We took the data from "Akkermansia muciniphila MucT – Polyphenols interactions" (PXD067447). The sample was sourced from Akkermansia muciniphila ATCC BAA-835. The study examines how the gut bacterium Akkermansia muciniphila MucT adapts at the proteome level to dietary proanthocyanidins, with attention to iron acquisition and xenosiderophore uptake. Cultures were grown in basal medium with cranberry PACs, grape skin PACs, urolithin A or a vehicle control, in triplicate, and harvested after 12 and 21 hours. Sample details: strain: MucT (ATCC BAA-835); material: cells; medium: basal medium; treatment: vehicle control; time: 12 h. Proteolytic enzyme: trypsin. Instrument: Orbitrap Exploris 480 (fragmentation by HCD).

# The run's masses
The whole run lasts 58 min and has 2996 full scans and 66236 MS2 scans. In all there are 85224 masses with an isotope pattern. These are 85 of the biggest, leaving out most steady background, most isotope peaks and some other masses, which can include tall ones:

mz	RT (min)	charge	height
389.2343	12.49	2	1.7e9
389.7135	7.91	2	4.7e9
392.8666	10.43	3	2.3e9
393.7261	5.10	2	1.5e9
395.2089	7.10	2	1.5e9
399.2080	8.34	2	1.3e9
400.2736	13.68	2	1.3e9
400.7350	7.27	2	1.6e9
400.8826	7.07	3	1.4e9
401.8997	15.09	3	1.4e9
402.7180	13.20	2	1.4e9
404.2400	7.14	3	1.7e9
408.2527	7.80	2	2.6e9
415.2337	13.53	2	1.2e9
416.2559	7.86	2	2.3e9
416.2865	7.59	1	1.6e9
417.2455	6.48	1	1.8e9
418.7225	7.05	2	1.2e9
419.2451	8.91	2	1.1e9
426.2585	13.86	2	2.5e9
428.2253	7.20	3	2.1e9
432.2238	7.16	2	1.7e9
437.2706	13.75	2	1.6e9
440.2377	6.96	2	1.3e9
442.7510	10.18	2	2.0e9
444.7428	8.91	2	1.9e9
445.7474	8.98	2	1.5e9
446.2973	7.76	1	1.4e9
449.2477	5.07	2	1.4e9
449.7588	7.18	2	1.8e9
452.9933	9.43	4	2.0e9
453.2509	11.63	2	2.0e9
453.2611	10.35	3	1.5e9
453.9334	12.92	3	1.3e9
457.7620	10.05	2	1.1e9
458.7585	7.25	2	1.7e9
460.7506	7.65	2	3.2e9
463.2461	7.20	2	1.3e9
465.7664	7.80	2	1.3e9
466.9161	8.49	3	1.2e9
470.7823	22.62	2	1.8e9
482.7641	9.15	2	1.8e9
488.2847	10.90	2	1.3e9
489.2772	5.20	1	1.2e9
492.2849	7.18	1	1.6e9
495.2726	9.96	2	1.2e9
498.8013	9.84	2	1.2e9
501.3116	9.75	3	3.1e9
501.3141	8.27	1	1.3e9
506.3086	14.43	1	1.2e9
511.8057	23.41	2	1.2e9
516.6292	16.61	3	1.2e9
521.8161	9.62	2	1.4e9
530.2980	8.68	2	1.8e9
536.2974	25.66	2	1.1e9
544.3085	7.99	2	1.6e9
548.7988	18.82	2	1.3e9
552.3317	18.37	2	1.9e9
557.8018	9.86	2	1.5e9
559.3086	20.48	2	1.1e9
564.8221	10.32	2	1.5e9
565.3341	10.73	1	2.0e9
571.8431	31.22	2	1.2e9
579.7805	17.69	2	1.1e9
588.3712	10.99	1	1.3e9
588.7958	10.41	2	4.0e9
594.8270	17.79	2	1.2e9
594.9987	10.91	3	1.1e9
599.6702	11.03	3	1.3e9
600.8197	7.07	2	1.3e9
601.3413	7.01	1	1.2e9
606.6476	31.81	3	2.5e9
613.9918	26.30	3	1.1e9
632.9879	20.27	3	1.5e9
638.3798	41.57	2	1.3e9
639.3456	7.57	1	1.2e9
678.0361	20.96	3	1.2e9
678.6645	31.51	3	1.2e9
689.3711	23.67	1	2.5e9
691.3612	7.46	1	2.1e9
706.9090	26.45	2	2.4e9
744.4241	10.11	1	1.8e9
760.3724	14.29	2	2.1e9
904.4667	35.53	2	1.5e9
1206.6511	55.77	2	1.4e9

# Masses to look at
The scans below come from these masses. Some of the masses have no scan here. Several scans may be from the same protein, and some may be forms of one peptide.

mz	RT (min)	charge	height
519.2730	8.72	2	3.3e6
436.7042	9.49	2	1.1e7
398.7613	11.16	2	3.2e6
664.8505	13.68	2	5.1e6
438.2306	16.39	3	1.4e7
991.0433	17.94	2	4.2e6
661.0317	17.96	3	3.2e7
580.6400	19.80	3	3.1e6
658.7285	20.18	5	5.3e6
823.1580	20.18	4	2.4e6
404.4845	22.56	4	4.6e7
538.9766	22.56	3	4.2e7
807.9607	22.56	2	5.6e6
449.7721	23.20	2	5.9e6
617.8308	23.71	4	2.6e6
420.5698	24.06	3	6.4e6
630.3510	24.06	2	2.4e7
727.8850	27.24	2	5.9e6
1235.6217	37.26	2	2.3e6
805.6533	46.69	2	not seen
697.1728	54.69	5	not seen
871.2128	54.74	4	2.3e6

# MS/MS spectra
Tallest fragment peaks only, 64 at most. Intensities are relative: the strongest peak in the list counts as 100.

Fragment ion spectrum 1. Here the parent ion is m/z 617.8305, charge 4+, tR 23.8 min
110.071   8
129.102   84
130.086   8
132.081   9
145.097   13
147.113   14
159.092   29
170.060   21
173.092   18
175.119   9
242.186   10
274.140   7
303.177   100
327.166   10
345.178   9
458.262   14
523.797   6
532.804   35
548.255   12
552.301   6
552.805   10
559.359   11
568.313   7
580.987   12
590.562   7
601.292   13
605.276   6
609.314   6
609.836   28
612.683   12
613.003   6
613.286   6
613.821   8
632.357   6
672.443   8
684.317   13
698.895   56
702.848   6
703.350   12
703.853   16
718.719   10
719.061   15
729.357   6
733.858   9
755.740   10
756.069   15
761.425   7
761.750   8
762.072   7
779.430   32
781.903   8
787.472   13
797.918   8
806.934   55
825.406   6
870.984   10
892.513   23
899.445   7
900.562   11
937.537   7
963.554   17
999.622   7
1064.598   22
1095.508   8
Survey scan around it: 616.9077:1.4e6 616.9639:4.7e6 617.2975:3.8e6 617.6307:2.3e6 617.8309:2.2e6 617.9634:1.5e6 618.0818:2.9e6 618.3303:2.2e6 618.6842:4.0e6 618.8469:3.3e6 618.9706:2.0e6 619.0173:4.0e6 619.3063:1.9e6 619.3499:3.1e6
Matches: {"WQGDNPRHPHMIVLDLGKVQK": 0.90}
Peak labels: 147.113 y1, 559.359 y5, 672.443 y6, 787.472 y7, 900.562 y8, 999.622 y9, 718.719 y19 3+, 613.286 b10 2+, 129.102 y1-H2O, 130.086 y1-NH3, 110.071 imm. H, 159.092 imm. W

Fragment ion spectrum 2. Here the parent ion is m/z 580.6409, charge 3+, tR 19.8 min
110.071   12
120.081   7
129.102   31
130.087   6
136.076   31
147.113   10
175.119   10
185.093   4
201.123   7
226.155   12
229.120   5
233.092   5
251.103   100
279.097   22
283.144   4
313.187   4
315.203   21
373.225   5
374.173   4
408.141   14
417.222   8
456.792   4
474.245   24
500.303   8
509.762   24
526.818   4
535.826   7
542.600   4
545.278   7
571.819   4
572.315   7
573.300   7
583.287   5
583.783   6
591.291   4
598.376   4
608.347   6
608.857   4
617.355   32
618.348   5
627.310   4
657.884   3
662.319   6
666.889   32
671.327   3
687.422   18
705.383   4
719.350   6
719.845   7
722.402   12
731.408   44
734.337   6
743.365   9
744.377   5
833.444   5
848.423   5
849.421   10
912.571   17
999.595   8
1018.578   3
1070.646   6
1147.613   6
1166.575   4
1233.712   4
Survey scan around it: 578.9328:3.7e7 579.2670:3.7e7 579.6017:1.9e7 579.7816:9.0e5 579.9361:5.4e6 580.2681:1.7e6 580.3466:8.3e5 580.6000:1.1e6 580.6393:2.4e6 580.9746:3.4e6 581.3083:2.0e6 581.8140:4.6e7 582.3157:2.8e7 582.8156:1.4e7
Matches: {"DYEVYASPKPFKPAK": 0.99}
Peak labels: 147.113 y1, 315.203 y3, 687.422 y6, 912.571 y8, 456.792 y8 2+, 999.595 y9, 500.303 y9 2+, 1070.646 y10, 535.826 y10 2+, 1233.712 y11, 617.355 y11 2+, 666.889 y12 2+, 731.408 y13 2+, 279.097 b2, 408.141 b3, 129.102 y1-H2O, 130.087 y1-NH3, 201.123 y2-NH3, 526.818 y10-H2O 2+, 608.347 y11-H2O 2+, 657.884 y12-H2O 2+, 722.402 y13-H2O 2+, 251.103 a2, 185.093 internal SP, 226.155 internal PK, 229.120 internal EV, 313.187 internal SPK, 373.225 internal KPF, 598.376 internal PKPFK, 120.081 imm. F, 136.076 imm. Y

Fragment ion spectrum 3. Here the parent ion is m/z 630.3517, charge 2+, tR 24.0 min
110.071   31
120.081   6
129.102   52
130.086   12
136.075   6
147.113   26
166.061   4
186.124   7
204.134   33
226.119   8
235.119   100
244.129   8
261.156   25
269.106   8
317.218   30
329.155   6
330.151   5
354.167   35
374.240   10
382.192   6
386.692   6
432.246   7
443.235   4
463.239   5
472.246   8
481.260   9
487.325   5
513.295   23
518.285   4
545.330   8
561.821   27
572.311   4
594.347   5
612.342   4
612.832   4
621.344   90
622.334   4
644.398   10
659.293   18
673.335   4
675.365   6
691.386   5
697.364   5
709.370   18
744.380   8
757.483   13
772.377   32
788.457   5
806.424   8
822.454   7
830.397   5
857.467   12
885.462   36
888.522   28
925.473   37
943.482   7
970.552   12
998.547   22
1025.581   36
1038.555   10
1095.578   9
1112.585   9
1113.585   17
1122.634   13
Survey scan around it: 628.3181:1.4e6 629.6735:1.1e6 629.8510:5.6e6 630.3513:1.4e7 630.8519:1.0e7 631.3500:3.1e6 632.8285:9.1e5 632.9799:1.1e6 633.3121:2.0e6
Matches: {"HPHMIVLDLGK": 0.99}
Peak labels: 147.113 y1, 204.134 y2, 317.218 y3, 432.246 y4, 545.330 y5, 644.398 y6, 757.483 y7, 888.522 y8, 1025.581 y9, 513.295 y9 2+, 1122.634 y10, 561.821 y10 2+, 235.119 b2, 943.482 b8, 472.246 b8 2+, 1113.585 b10, 129.102 y1-H2O, 130.086 y1-NH3, 186.124 y2-H2O, 354.167 b3-H2O, 697.364 b6-H2O, 925.473 b8-H2O, 463.239 b8-H2O 2+, 1038.555 b9-H2O, 1095.578 b10-H2O, 621.344 parent-H2O 2+, 269.106 internal HM, 382.192 internal HMI, 481.260 internal HMIV, 110.071 imm. H

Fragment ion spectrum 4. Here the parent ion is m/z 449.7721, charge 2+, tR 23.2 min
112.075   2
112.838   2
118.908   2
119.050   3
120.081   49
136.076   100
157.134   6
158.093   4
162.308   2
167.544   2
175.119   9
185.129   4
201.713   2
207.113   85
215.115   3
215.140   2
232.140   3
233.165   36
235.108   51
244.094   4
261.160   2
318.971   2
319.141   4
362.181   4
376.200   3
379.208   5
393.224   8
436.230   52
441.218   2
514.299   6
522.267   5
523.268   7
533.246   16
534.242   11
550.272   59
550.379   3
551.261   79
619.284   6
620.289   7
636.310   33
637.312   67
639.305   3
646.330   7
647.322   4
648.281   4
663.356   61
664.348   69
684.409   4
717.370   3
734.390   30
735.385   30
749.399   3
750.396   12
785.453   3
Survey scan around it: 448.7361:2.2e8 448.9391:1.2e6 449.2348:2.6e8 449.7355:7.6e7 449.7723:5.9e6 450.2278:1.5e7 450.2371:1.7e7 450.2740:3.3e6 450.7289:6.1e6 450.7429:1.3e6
Matches: {"ITGIPLER": 0.90}
Peak labels: 175.119 y1, 514.299 y4, 684.409 y6, 785.453 y7, 215.140 b2, 158.093 y1-NH3
Another precursor seems to contribute: YAINGFGR, charge 2, m/z 449.23; its peaks: 232.140 y2, 235.108 b2, 379.208 y3, 436.230 y4, 550.272 y5, 663.356 y6, 734.390 y7

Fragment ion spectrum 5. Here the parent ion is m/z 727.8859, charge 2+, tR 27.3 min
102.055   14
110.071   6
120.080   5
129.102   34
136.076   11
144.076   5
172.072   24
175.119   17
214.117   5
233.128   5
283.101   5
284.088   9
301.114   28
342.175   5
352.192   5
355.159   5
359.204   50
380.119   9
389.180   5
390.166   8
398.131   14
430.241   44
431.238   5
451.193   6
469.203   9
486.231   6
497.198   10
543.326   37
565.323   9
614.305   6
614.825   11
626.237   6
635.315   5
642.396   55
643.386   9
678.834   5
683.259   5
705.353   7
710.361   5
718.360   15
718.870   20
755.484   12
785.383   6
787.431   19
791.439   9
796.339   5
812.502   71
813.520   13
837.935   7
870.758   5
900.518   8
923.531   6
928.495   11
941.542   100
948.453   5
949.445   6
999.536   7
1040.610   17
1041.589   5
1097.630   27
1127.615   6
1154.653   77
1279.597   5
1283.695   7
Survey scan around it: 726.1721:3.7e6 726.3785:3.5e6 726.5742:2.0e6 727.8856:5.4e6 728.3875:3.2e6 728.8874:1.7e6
Matches: {"NGEGGVEGIVLAPSR": 0.99}
Peak labels: 175.119 y1, 359.204 y3, 430.241 y4, 543.326 y5, 642.396 y6, 755.484 y7, 812.502 y8, 941.542 y9, 1040.610 y10, 1097.630 y11, 1154.653 y12, 1283.695 y13, 172.072 b2, 301.114 b3, 342.175 y3-NH3, 923.531 y9-H2O, 283.101 b3-H2O, 284.088 b3-NH3, 398.131 b5-NH3, 497.198 b6-NH3, 626.237 b7-NH3, 683.259 b8-NH3, 144.076 a2, 214.117 internal GGV, 102.055 imm. E

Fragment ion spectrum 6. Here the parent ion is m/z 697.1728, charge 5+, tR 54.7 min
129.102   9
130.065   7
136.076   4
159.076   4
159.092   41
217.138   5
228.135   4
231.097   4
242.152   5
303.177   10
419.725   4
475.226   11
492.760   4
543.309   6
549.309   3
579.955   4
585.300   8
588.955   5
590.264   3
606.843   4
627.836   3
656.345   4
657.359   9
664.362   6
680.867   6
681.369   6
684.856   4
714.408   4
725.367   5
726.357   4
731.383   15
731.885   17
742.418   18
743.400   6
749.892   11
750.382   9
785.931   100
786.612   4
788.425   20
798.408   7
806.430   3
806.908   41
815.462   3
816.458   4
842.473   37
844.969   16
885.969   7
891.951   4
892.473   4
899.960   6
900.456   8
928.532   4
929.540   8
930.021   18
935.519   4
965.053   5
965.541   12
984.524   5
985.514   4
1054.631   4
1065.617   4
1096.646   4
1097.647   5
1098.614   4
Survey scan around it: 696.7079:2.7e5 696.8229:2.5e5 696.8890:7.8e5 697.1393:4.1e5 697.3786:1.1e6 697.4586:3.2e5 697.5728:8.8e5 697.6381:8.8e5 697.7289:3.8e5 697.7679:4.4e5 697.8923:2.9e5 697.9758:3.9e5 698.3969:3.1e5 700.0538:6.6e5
Matches: {"IMKEQRIEAIDGNNWISGIIDRLILDGDGAR": 0.90}
Peak labels: 303.177 y3, 475.226 y5, 590.264 y6, 543.309 y10 2+, 657.359 y12 2+, 742.418 y14 2+, 785.931 y15 2+, 842.473 y16 2+, 935.519 y17 2+, 606.843 b10 2+, 664.362 b11 2+, 749.892 b13 2+, 806.908 b14 2+, 899.960 b15 2+, 798.408 y8-H2O, 217.138 a2, 159.092 imm. W, 900.456 b15 2+ isotope

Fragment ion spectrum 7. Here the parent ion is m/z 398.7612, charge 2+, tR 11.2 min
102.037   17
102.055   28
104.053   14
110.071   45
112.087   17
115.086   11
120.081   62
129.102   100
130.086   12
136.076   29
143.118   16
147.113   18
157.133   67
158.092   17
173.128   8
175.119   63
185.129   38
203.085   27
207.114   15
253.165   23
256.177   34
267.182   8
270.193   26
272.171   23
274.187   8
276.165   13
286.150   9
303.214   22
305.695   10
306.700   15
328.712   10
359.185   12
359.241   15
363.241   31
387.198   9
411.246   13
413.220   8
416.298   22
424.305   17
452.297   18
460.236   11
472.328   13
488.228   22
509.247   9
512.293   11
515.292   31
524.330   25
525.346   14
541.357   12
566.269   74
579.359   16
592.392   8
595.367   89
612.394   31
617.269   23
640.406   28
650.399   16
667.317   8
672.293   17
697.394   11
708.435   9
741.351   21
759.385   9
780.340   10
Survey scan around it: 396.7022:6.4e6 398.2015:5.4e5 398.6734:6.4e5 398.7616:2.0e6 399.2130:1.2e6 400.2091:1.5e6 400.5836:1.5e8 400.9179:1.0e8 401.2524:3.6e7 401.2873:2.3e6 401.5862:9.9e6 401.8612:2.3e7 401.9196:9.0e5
Matches: {"ALALRPR": 0.95}
Peak labels: 175.119 y1, 272.171 y2, 541.357 y4, 612.394 y5, 306.700 y5 2+, 363.241 y6 2+, 185.129 b2, 525.346 b5, 158.092 y1-NH3, 411.246 y3-NH3, 524.330 y4-NH3, 595.367 y5-NH3, 157.133 a2, 112.087 imm. R-NH3

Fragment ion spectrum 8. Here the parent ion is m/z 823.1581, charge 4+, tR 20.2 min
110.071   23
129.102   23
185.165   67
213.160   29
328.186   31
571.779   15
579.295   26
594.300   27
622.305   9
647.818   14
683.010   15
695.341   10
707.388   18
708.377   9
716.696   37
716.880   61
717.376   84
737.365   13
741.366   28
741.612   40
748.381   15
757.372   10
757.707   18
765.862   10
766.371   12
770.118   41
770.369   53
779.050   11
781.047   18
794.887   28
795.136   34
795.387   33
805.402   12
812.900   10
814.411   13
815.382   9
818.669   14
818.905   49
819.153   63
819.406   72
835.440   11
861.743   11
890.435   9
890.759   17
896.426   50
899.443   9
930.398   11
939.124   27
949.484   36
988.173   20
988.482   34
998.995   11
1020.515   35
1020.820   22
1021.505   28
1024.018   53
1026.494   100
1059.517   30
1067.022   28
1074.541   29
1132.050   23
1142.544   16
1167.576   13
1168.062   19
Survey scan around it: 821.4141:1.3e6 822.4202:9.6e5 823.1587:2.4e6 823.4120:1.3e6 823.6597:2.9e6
Matches: {"IVDFKTDHADTPEQLREHHANQLNAYAR": 0.99}
Peak labels: 594.300 y5, 707.388 y6, 835.440 y7, 949.484 y8, 1020.515 y9, 579.295 y10 2+, 647.818 y11 2+, 1024.018 y17 2+, 683.010 y17 3+, 1074.541 y18 2+, 716.696 y18 3+, 1132.050 y19 2+, 1167.576 y20 2+, 896.426 y23 3+, 939.124 y24 3+, 741.366 y25 4+, 1026.494 y26 3+, 770.118 y26 4+, 1059.517 y27 3+, 794.887 y27 4+, 213.160 b2, 328.186 b3, 1142.544 b10, 571.779 b10 2+, 622.305 b11 2+, 1067.022 b18 2+, 757.372 b19 3+, 781.047 b20 3+, 861.743 b22 3+, 899.443 b23 3+, 185.165 a2, 818.905 parent-NH3 4+, 110.071 imm. H, 741.612 y25 4+ isotope, 757.707 b19 3+ isotope, 770.369 y26 4+ isotope, 795.136 y27 4+ isotope, 795.387 y27 4+ 2nd isotope, 819.153 parent-NH3 4+ isotope, 819.406 parent-NH3 4+ 2nd isotope

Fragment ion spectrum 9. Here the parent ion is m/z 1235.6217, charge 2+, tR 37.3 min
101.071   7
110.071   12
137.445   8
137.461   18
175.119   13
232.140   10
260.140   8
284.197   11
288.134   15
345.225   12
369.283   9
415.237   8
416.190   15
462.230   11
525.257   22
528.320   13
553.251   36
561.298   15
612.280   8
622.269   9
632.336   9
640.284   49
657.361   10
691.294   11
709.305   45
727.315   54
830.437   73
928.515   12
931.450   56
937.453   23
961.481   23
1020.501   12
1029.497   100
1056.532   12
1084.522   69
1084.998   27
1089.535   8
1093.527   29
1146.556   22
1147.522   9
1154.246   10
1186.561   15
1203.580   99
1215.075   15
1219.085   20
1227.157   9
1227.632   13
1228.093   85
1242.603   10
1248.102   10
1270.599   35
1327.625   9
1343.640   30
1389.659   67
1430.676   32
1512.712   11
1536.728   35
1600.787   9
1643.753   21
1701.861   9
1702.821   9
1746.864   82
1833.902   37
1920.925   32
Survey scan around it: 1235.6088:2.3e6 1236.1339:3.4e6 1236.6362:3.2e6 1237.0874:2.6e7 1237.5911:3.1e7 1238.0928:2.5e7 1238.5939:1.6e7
Matches: unknown

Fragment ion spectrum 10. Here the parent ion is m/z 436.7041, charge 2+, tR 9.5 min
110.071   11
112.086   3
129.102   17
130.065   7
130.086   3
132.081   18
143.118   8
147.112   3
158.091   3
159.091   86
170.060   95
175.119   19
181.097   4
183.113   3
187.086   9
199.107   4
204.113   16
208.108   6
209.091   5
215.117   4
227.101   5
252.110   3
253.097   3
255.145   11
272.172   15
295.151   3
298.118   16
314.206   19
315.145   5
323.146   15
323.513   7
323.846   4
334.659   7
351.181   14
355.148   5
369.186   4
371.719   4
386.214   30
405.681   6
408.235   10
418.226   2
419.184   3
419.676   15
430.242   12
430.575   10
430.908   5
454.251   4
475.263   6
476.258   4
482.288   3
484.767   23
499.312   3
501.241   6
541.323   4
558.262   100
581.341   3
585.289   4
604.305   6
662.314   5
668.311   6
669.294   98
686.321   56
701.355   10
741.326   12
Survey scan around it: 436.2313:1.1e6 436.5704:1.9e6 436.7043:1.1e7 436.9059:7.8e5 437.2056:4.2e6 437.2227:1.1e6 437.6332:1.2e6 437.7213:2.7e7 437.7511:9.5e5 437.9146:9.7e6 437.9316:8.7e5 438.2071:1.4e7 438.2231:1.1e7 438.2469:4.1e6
Matches: {"WQGDNPR": 0.99}
Peak labels: 175.119 y1, 272.172 y2, 386.214 y3, 501.241 y4, 558.262 y5, 686.321 y6, 315.145 b2, 158.091 y1-NH3, 255.145 y2-NH3, 369.186 y3-NH3, 668.311 y6-H2O, 669.294 y6-NH3, 334.659 y6-H2O 2+, 298.118 b2-NH3, 112.086 imm. R-NH3, 159.091 imm. W

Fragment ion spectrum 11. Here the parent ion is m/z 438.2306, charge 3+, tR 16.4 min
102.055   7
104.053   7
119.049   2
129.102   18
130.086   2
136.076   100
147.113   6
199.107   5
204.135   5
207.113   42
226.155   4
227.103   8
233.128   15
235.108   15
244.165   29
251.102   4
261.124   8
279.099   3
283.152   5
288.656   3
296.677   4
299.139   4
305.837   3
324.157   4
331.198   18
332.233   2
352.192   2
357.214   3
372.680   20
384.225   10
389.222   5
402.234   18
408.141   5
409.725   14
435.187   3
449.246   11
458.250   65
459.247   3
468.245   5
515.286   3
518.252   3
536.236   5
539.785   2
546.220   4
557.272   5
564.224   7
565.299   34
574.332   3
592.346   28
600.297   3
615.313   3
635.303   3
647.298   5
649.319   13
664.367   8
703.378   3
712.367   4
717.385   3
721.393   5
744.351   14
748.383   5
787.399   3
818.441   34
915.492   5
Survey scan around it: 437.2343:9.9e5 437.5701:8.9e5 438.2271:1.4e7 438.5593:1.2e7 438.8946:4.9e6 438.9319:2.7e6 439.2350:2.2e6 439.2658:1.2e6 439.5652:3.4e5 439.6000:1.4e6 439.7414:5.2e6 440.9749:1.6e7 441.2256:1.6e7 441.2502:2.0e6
Matches: {"IKDYEVYASPK": 0.99}
Peak labels: 147.113 y1, 244.165 y2, 331.198 y3, 402.234 y4, 565.299 y5, 283.152 y5 2+, 664.367 y6, 600.297 y10 2+, 357.214 b3, 649.319 b5, 748.383 b6, 129.102 y1-H2O, 130.086 y1-NH3, 226.155 y2-H2O, 384.225 y4-H2O, 408.141 internal DYE, 536.236 internal KDYE, 102.055 imm. E, 136.076 imm. Y

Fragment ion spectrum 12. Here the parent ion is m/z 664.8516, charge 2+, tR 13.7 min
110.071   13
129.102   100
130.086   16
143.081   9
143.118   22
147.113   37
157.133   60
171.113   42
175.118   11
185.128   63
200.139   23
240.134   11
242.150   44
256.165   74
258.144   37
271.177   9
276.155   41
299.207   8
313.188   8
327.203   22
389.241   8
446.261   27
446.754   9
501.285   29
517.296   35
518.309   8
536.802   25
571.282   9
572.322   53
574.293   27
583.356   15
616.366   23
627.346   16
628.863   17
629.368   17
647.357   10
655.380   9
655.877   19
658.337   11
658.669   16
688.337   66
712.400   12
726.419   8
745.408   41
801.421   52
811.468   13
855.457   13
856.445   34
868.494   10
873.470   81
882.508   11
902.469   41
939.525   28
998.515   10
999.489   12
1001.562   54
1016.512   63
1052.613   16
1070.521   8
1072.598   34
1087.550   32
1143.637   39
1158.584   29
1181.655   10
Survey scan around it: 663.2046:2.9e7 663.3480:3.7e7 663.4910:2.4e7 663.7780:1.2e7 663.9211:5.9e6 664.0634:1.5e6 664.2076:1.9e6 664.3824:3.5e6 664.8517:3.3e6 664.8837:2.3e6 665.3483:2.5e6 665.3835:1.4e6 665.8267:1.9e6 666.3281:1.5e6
Matches: {"VAAANTLNGENVR": 0.99}
Peak labels: 175.118 y1, 574.293 y5, 688.337 y6, 801.421 y7, 902.469 y8, 1016.512 y9, 1087.550 y10, 1158.584 y11, 171.113 b2, 242.150 b3, 313.188 b4, 999.489 y9-NH3, 1070.521 y10-NH3, 571.282 y11-NH3 2+, 143.118 a2
Another precursor seems to contribute: ALAAKQEVAGIEK, charge 2, m/z 664.38; its peaks: 147.113 y1, 185.128 b2, 256.165 b3, 276.155 y2, 327.203 b4, 389.241 y3, 446.261 y4, 517.296 y5, 583.356 b6, 616.366 y6, 712.400 b7, 745.408 y7, 811.468 b8, 873.470 y8, 882.508 b9, 939.525 b10, 1001.562 y9, 1052.613 b11, 1072.598 y10, 1143.637 y11, 1181.655 b12

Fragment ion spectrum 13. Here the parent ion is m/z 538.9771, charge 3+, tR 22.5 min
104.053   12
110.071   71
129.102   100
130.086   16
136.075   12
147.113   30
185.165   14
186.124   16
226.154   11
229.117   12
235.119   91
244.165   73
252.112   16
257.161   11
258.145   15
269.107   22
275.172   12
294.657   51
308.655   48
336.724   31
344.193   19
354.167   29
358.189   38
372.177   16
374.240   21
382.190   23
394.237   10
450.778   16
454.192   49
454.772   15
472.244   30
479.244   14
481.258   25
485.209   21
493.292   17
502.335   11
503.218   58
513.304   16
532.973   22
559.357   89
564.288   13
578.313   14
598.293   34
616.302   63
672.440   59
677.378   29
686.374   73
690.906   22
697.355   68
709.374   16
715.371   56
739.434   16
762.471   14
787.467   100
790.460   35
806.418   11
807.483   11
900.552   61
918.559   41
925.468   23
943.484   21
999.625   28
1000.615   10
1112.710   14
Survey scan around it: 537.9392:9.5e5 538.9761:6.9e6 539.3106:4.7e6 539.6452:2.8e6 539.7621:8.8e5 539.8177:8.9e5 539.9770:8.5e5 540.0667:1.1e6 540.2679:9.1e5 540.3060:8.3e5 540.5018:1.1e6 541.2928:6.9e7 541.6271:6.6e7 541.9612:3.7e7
Compared with scan 3, this peptide measures about 355.22 Da heavier. Recurring here: that scan's b2, b8, b8 2+ and y1. Moved by the same mass: that scan's y2 to 559.357 (y5 here), y3 to 672.440 (y6 here), y4 to 787.467 (y7 here), y5 to 900.552 (y8 here), y6 to 999.625 (y9 here).
Matches: {"HPHMIVLDLGKVQK": 0.99}
Peak labels: 147.113 y1, 275.172 y2, 374.240 y3, 502.335 y4, 559.357 y5, 672.440 y6, 336.724 y6 2+, 787.467 y7, 394.237 y7 2+, 900.552 y8, 450.778 y8 2+, 999.625 y9, 1112.710 y10, 690.906 y12 2+, 739.434 y13 2+, 493.292 y13 3+, 235.119 b2, 372.177 b3, 503.218 b4, 252.112 b4 2+, 616.302 b5, 308.655 b5 2+, 715.371 b6, 358.189 b6 2+, 943.484 b8, 472.244 b8 2+, 129.102 y1-H2O, 130.086 y1-NH3, 257.161 y2-H2O, 258.145 y2-NH3, 354.167 b3-H2O, 485.209 b4-H2O, 598.293 b5-H2O, 697.355 b6-H2O, 925.468 b8-H2O, 532.973 parent-H2O 3+, 186.124 internal GK, 229.117 internal LD, 269.107 internal HM, 382.190 internal HMI, 479.244 internal PHMI, 481.258 internal HMIV, 578.313 internal PHMIV, 104.053 imm. M, 110.071 imm. H

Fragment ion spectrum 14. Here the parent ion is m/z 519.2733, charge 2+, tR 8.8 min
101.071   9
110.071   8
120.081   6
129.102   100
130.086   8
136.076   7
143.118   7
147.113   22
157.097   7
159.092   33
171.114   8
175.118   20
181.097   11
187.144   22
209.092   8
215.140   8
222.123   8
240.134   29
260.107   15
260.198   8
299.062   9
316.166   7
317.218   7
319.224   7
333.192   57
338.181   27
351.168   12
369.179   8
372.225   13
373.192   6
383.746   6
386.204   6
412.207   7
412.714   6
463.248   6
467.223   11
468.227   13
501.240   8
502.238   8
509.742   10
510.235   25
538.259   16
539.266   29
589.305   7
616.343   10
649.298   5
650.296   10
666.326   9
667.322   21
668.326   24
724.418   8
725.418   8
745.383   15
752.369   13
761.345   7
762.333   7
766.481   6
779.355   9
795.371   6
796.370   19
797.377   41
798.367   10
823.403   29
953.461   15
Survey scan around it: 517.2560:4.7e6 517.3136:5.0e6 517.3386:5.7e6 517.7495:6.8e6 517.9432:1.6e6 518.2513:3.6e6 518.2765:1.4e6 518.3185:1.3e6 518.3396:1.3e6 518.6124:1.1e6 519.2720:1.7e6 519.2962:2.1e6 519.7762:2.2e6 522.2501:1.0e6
Matches: {"TLAYDNKGR": 0.90}
Peak labels: 175.118 y1, 589.305 y5, 752.369 y6, 823.403 y7, 412.207 y7 2+, 215.140 b2, 187.144 a2, 136.076 imm. Y

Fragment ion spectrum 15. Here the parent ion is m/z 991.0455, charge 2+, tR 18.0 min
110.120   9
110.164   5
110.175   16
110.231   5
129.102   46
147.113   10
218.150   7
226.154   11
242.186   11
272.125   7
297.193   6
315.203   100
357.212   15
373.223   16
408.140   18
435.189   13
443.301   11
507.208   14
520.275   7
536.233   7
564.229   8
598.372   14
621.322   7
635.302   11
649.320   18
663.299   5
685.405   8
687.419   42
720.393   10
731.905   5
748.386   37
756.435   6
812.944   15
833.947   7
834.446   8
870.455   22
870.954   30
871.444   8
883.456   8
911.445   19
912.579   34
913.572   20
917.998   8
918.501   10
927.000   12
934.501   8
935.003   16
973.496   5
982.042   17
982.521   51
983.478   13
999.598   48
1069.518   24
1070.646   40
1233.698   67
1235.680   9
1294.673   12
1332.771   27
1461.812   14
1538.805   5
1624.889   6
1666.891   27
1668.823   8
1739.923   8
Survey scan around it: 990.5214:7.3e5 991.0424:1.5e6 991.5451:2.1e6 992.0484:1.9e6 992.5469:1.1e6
Against scan 2, the neutral mass is about 241.18 Da heavier. The peaks in common include scan 2's y1, y3, y6, y8, y9, y10 and y11. Moved by the same mass: scan 2's b2 to 520.275 (b4 here), b3 to 649.320 (b5 here).
Matches: {"IKDYEVYASPKPFKPAK": 0.99}
Peak labels: 147.113 y1, 218.150 y2, 315.203 y3, 443.301 y4, 687.419 y6, 912.579 y8, 999.598 y9, 1070.646 y10, 1233.698 y11, 1332.771 y12, 1461.812 y13, 1624.889 y14, 812.944 y14 2+, 1739.923 y15, 870.455 y15 2+, 934.501 y16 2+, 242.186 b2, 357.212 b3, 520.275 b4, 649.320 b5, 748.386 b6, 911.445 b7, 1069.518 b9, 1294.673 b11, 1538.805 b13, 1666.891 b14, 833.947 b14 2+, 917.998 b16 2+, 129.102 y1-H2O, 297.193 y3-H2O, 621.322 a5, 720.393 a6, 883.456 a7, 982.042 parent-H2O 2+, 982.521 parent-NH3 2+, 226.154 internal PK, 373.223 internal KPF, 408.140 internal DYE, 507.208 internal DYEV, 536.233 internal KDYE, 598.372 internal PKPFK, 834.446 b14 2+ isotope, 870.954 y15 2+ isotope, 918.501 b16 2+ isotope, 935.003 y16 2+ isotope

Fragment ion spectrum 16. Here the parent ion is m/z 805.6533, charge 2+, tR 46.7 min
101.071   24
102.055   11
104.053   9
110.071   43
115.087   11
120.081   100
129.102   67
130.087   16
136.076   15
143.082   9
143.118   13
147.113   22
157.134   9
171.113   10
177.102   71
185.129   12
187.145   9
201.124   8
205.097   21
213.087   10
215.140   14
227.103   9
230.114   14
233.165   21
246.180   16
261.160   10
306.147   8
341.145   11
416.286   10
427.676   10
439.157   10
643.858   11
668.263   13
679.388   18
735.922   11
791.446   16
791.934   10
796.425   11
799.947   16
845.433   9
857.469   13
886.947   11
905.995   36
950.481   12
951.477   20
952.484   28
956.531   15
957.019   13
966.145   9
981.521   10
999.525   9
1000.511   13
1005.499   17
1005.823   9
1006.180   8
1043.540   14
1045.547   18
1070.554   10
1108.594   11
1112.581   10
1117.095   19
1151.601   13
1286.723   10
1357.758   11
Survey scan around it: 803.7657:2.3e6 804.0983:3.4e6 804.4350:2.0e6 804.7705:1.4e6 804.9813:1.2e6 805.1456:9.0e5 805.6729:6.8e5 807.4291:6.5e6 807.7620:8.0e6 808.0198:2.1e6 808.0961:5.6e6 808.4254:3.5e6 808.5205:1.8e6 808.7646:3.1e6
Matches: none found

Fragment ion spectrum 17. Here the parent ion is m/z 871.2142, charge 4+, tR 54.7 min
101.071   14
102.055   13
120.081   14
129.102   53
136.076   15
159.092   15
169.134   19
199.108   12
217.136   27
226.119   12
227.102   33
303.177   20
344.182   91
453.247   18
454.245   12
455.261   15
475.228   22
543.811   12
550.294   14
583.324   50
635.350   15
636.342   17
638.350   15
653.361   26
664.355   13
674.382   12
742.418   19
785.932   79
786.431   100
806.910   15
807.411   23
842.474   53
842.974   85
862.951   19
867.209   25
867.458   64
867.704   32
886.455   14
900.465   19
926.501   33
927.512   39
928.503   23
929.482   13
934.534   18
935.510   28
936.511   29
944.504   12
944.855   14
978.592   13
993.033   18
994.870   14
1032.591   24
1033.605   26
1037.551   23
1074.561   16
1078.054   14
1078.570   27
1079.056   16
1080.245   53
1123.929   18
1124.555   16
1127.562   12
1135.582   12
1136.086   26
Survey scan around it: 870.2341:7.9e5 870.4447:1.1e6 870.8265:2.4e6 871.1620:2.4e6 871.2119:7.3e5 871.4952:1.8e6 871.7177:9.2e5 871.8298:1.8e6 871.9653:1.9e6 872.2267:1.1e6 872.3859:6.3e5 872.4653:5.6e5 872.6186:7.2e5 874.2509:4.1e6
Same neutral mass as scan 6, in a different charge state and at about the same time. Recurring here: that scan's b11 2+, b14 2+, y3, y5, y14 2+, y15 2+, y16 2+ and y17 2+.
Matches: {"IMKEQRIEAIDGNNWISGIIDRLILDGDGAR": 0.90}
Peak labels: 303.177 y3, 475.228 y5, 742.418 y14 2+, 785.932 y15 2+, 842.474 y16 2+, 935.510 y17 2+, 1078.054 y20 2+, 1135.582 y21 2+, 786.431 b6, 550.294 b9 2+, 664.355 b11 2+, 806.910 b14 2+, 926.501 y17-H2O 2+, 217.136 a2, 101.071 imm. Q, 102.055 imm. E, 159.092 imm. W, 807.411 b14 2+ isotope, 842.974 y16 2+ isotope, 1136.086 y21 2+ isotope

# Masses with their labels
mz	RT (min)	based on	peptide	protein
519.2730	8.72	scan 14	TLAYDNKGR	YD repeat protein (B2UL94)
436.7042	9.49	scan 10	WQGDNPR	Beta-galactosidase (B2UM60)
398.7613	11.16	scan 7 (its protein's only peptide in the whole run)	ALALRPR	ABC transporter related (B2URN5) (rests on one peptide)
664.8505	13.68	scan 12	VAAANTLNGENVR	YD repeat protein (B2UL94)
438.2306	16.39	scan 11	IKDYEVYASPK	Beta-galactosidase (B2UM60)
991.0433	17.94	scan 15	IKDYEVYASPKPFKPAK	Beta-galactosidase (B2UM60)
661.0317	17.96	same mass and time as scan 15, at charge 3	IKDYEVYASPKPFKPAK	Beta-galactosidase (B2UM60)
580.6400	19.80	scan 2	DYEVYASPKPFKPAK	Beta-galactosidase (B2UM60)
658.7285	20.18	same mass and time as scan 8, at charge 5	IVDFKTDHADTPEQLREHHANQLNAYAR	DNA 3'-5' helicase (B2ULJ5)
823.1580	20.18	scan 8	IVDFKTDHADTPEQLREHHANQLNAYAR	DNA 3'-5' helicase (B2ULJ5)
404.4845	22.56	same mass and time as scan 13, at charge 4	HPHMIVLDLGKVQK	Beta-galactosidase (B2UM60)
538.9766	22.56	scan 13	HPHMIVLDLGKVQK	Beta-galactosidase (B2UM60)
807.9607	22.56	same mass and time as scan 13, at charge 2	HPHMIVLDLGKVQK	Beta-galactosidase (B2UM60)
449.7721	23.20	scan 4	ITGIPLER	DNA 3'-5' helicase (B2ULJ5)
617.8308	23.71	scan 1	WQGDNPRHPHMIVLDLGKVQK	Beta-galactosidase (B2UM60)
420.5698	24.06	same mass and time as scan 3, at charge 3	HPHMIVLDLGK	Beta-galactosidase (B2UM60)
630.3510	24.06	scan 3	HPHMIVLDLGK	Beta-galactosidase (B2UM60)
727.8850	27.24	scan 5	NGEGGVEGIVLAPSR	DNA 3'-5' helicase (B2ULJ5)
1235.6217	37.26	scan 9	unknown	-
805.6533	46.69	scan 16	unknown	-
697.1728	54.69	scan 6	IMKEQRIEAIDGNNWISGIIDRLILDGDGAR	DNA 3'-5' helicase (B2ULJ5)
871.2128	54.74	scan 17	IMKEQRIEAIDGNNWISGIIDRLILDGDGAR	DNA 3'-5' helicase (B2ULJ5)

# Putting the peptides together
- Scans 1, 2, 3, 10, 11, 13 and 15: 7 peptides of Beta-galactosidase (Amuc_1686, B2UM60). These scans cover residues 727-747 and 764-780 of its 780 residues.
- Scans 4, 5, 6, 8 and 17: 4 peptides of DNA 3'-5' helicase (Amuc_1561, B2ULJ5). These scans cover residues 750-764, 967-1025 and 1030-1037 of its 1054 residues.
- Scans 12 and 14: 2 peptides of YD repeat protein (Amuc_0036, B2UL94). These scans cover residues 963-984 of its 1957 residues.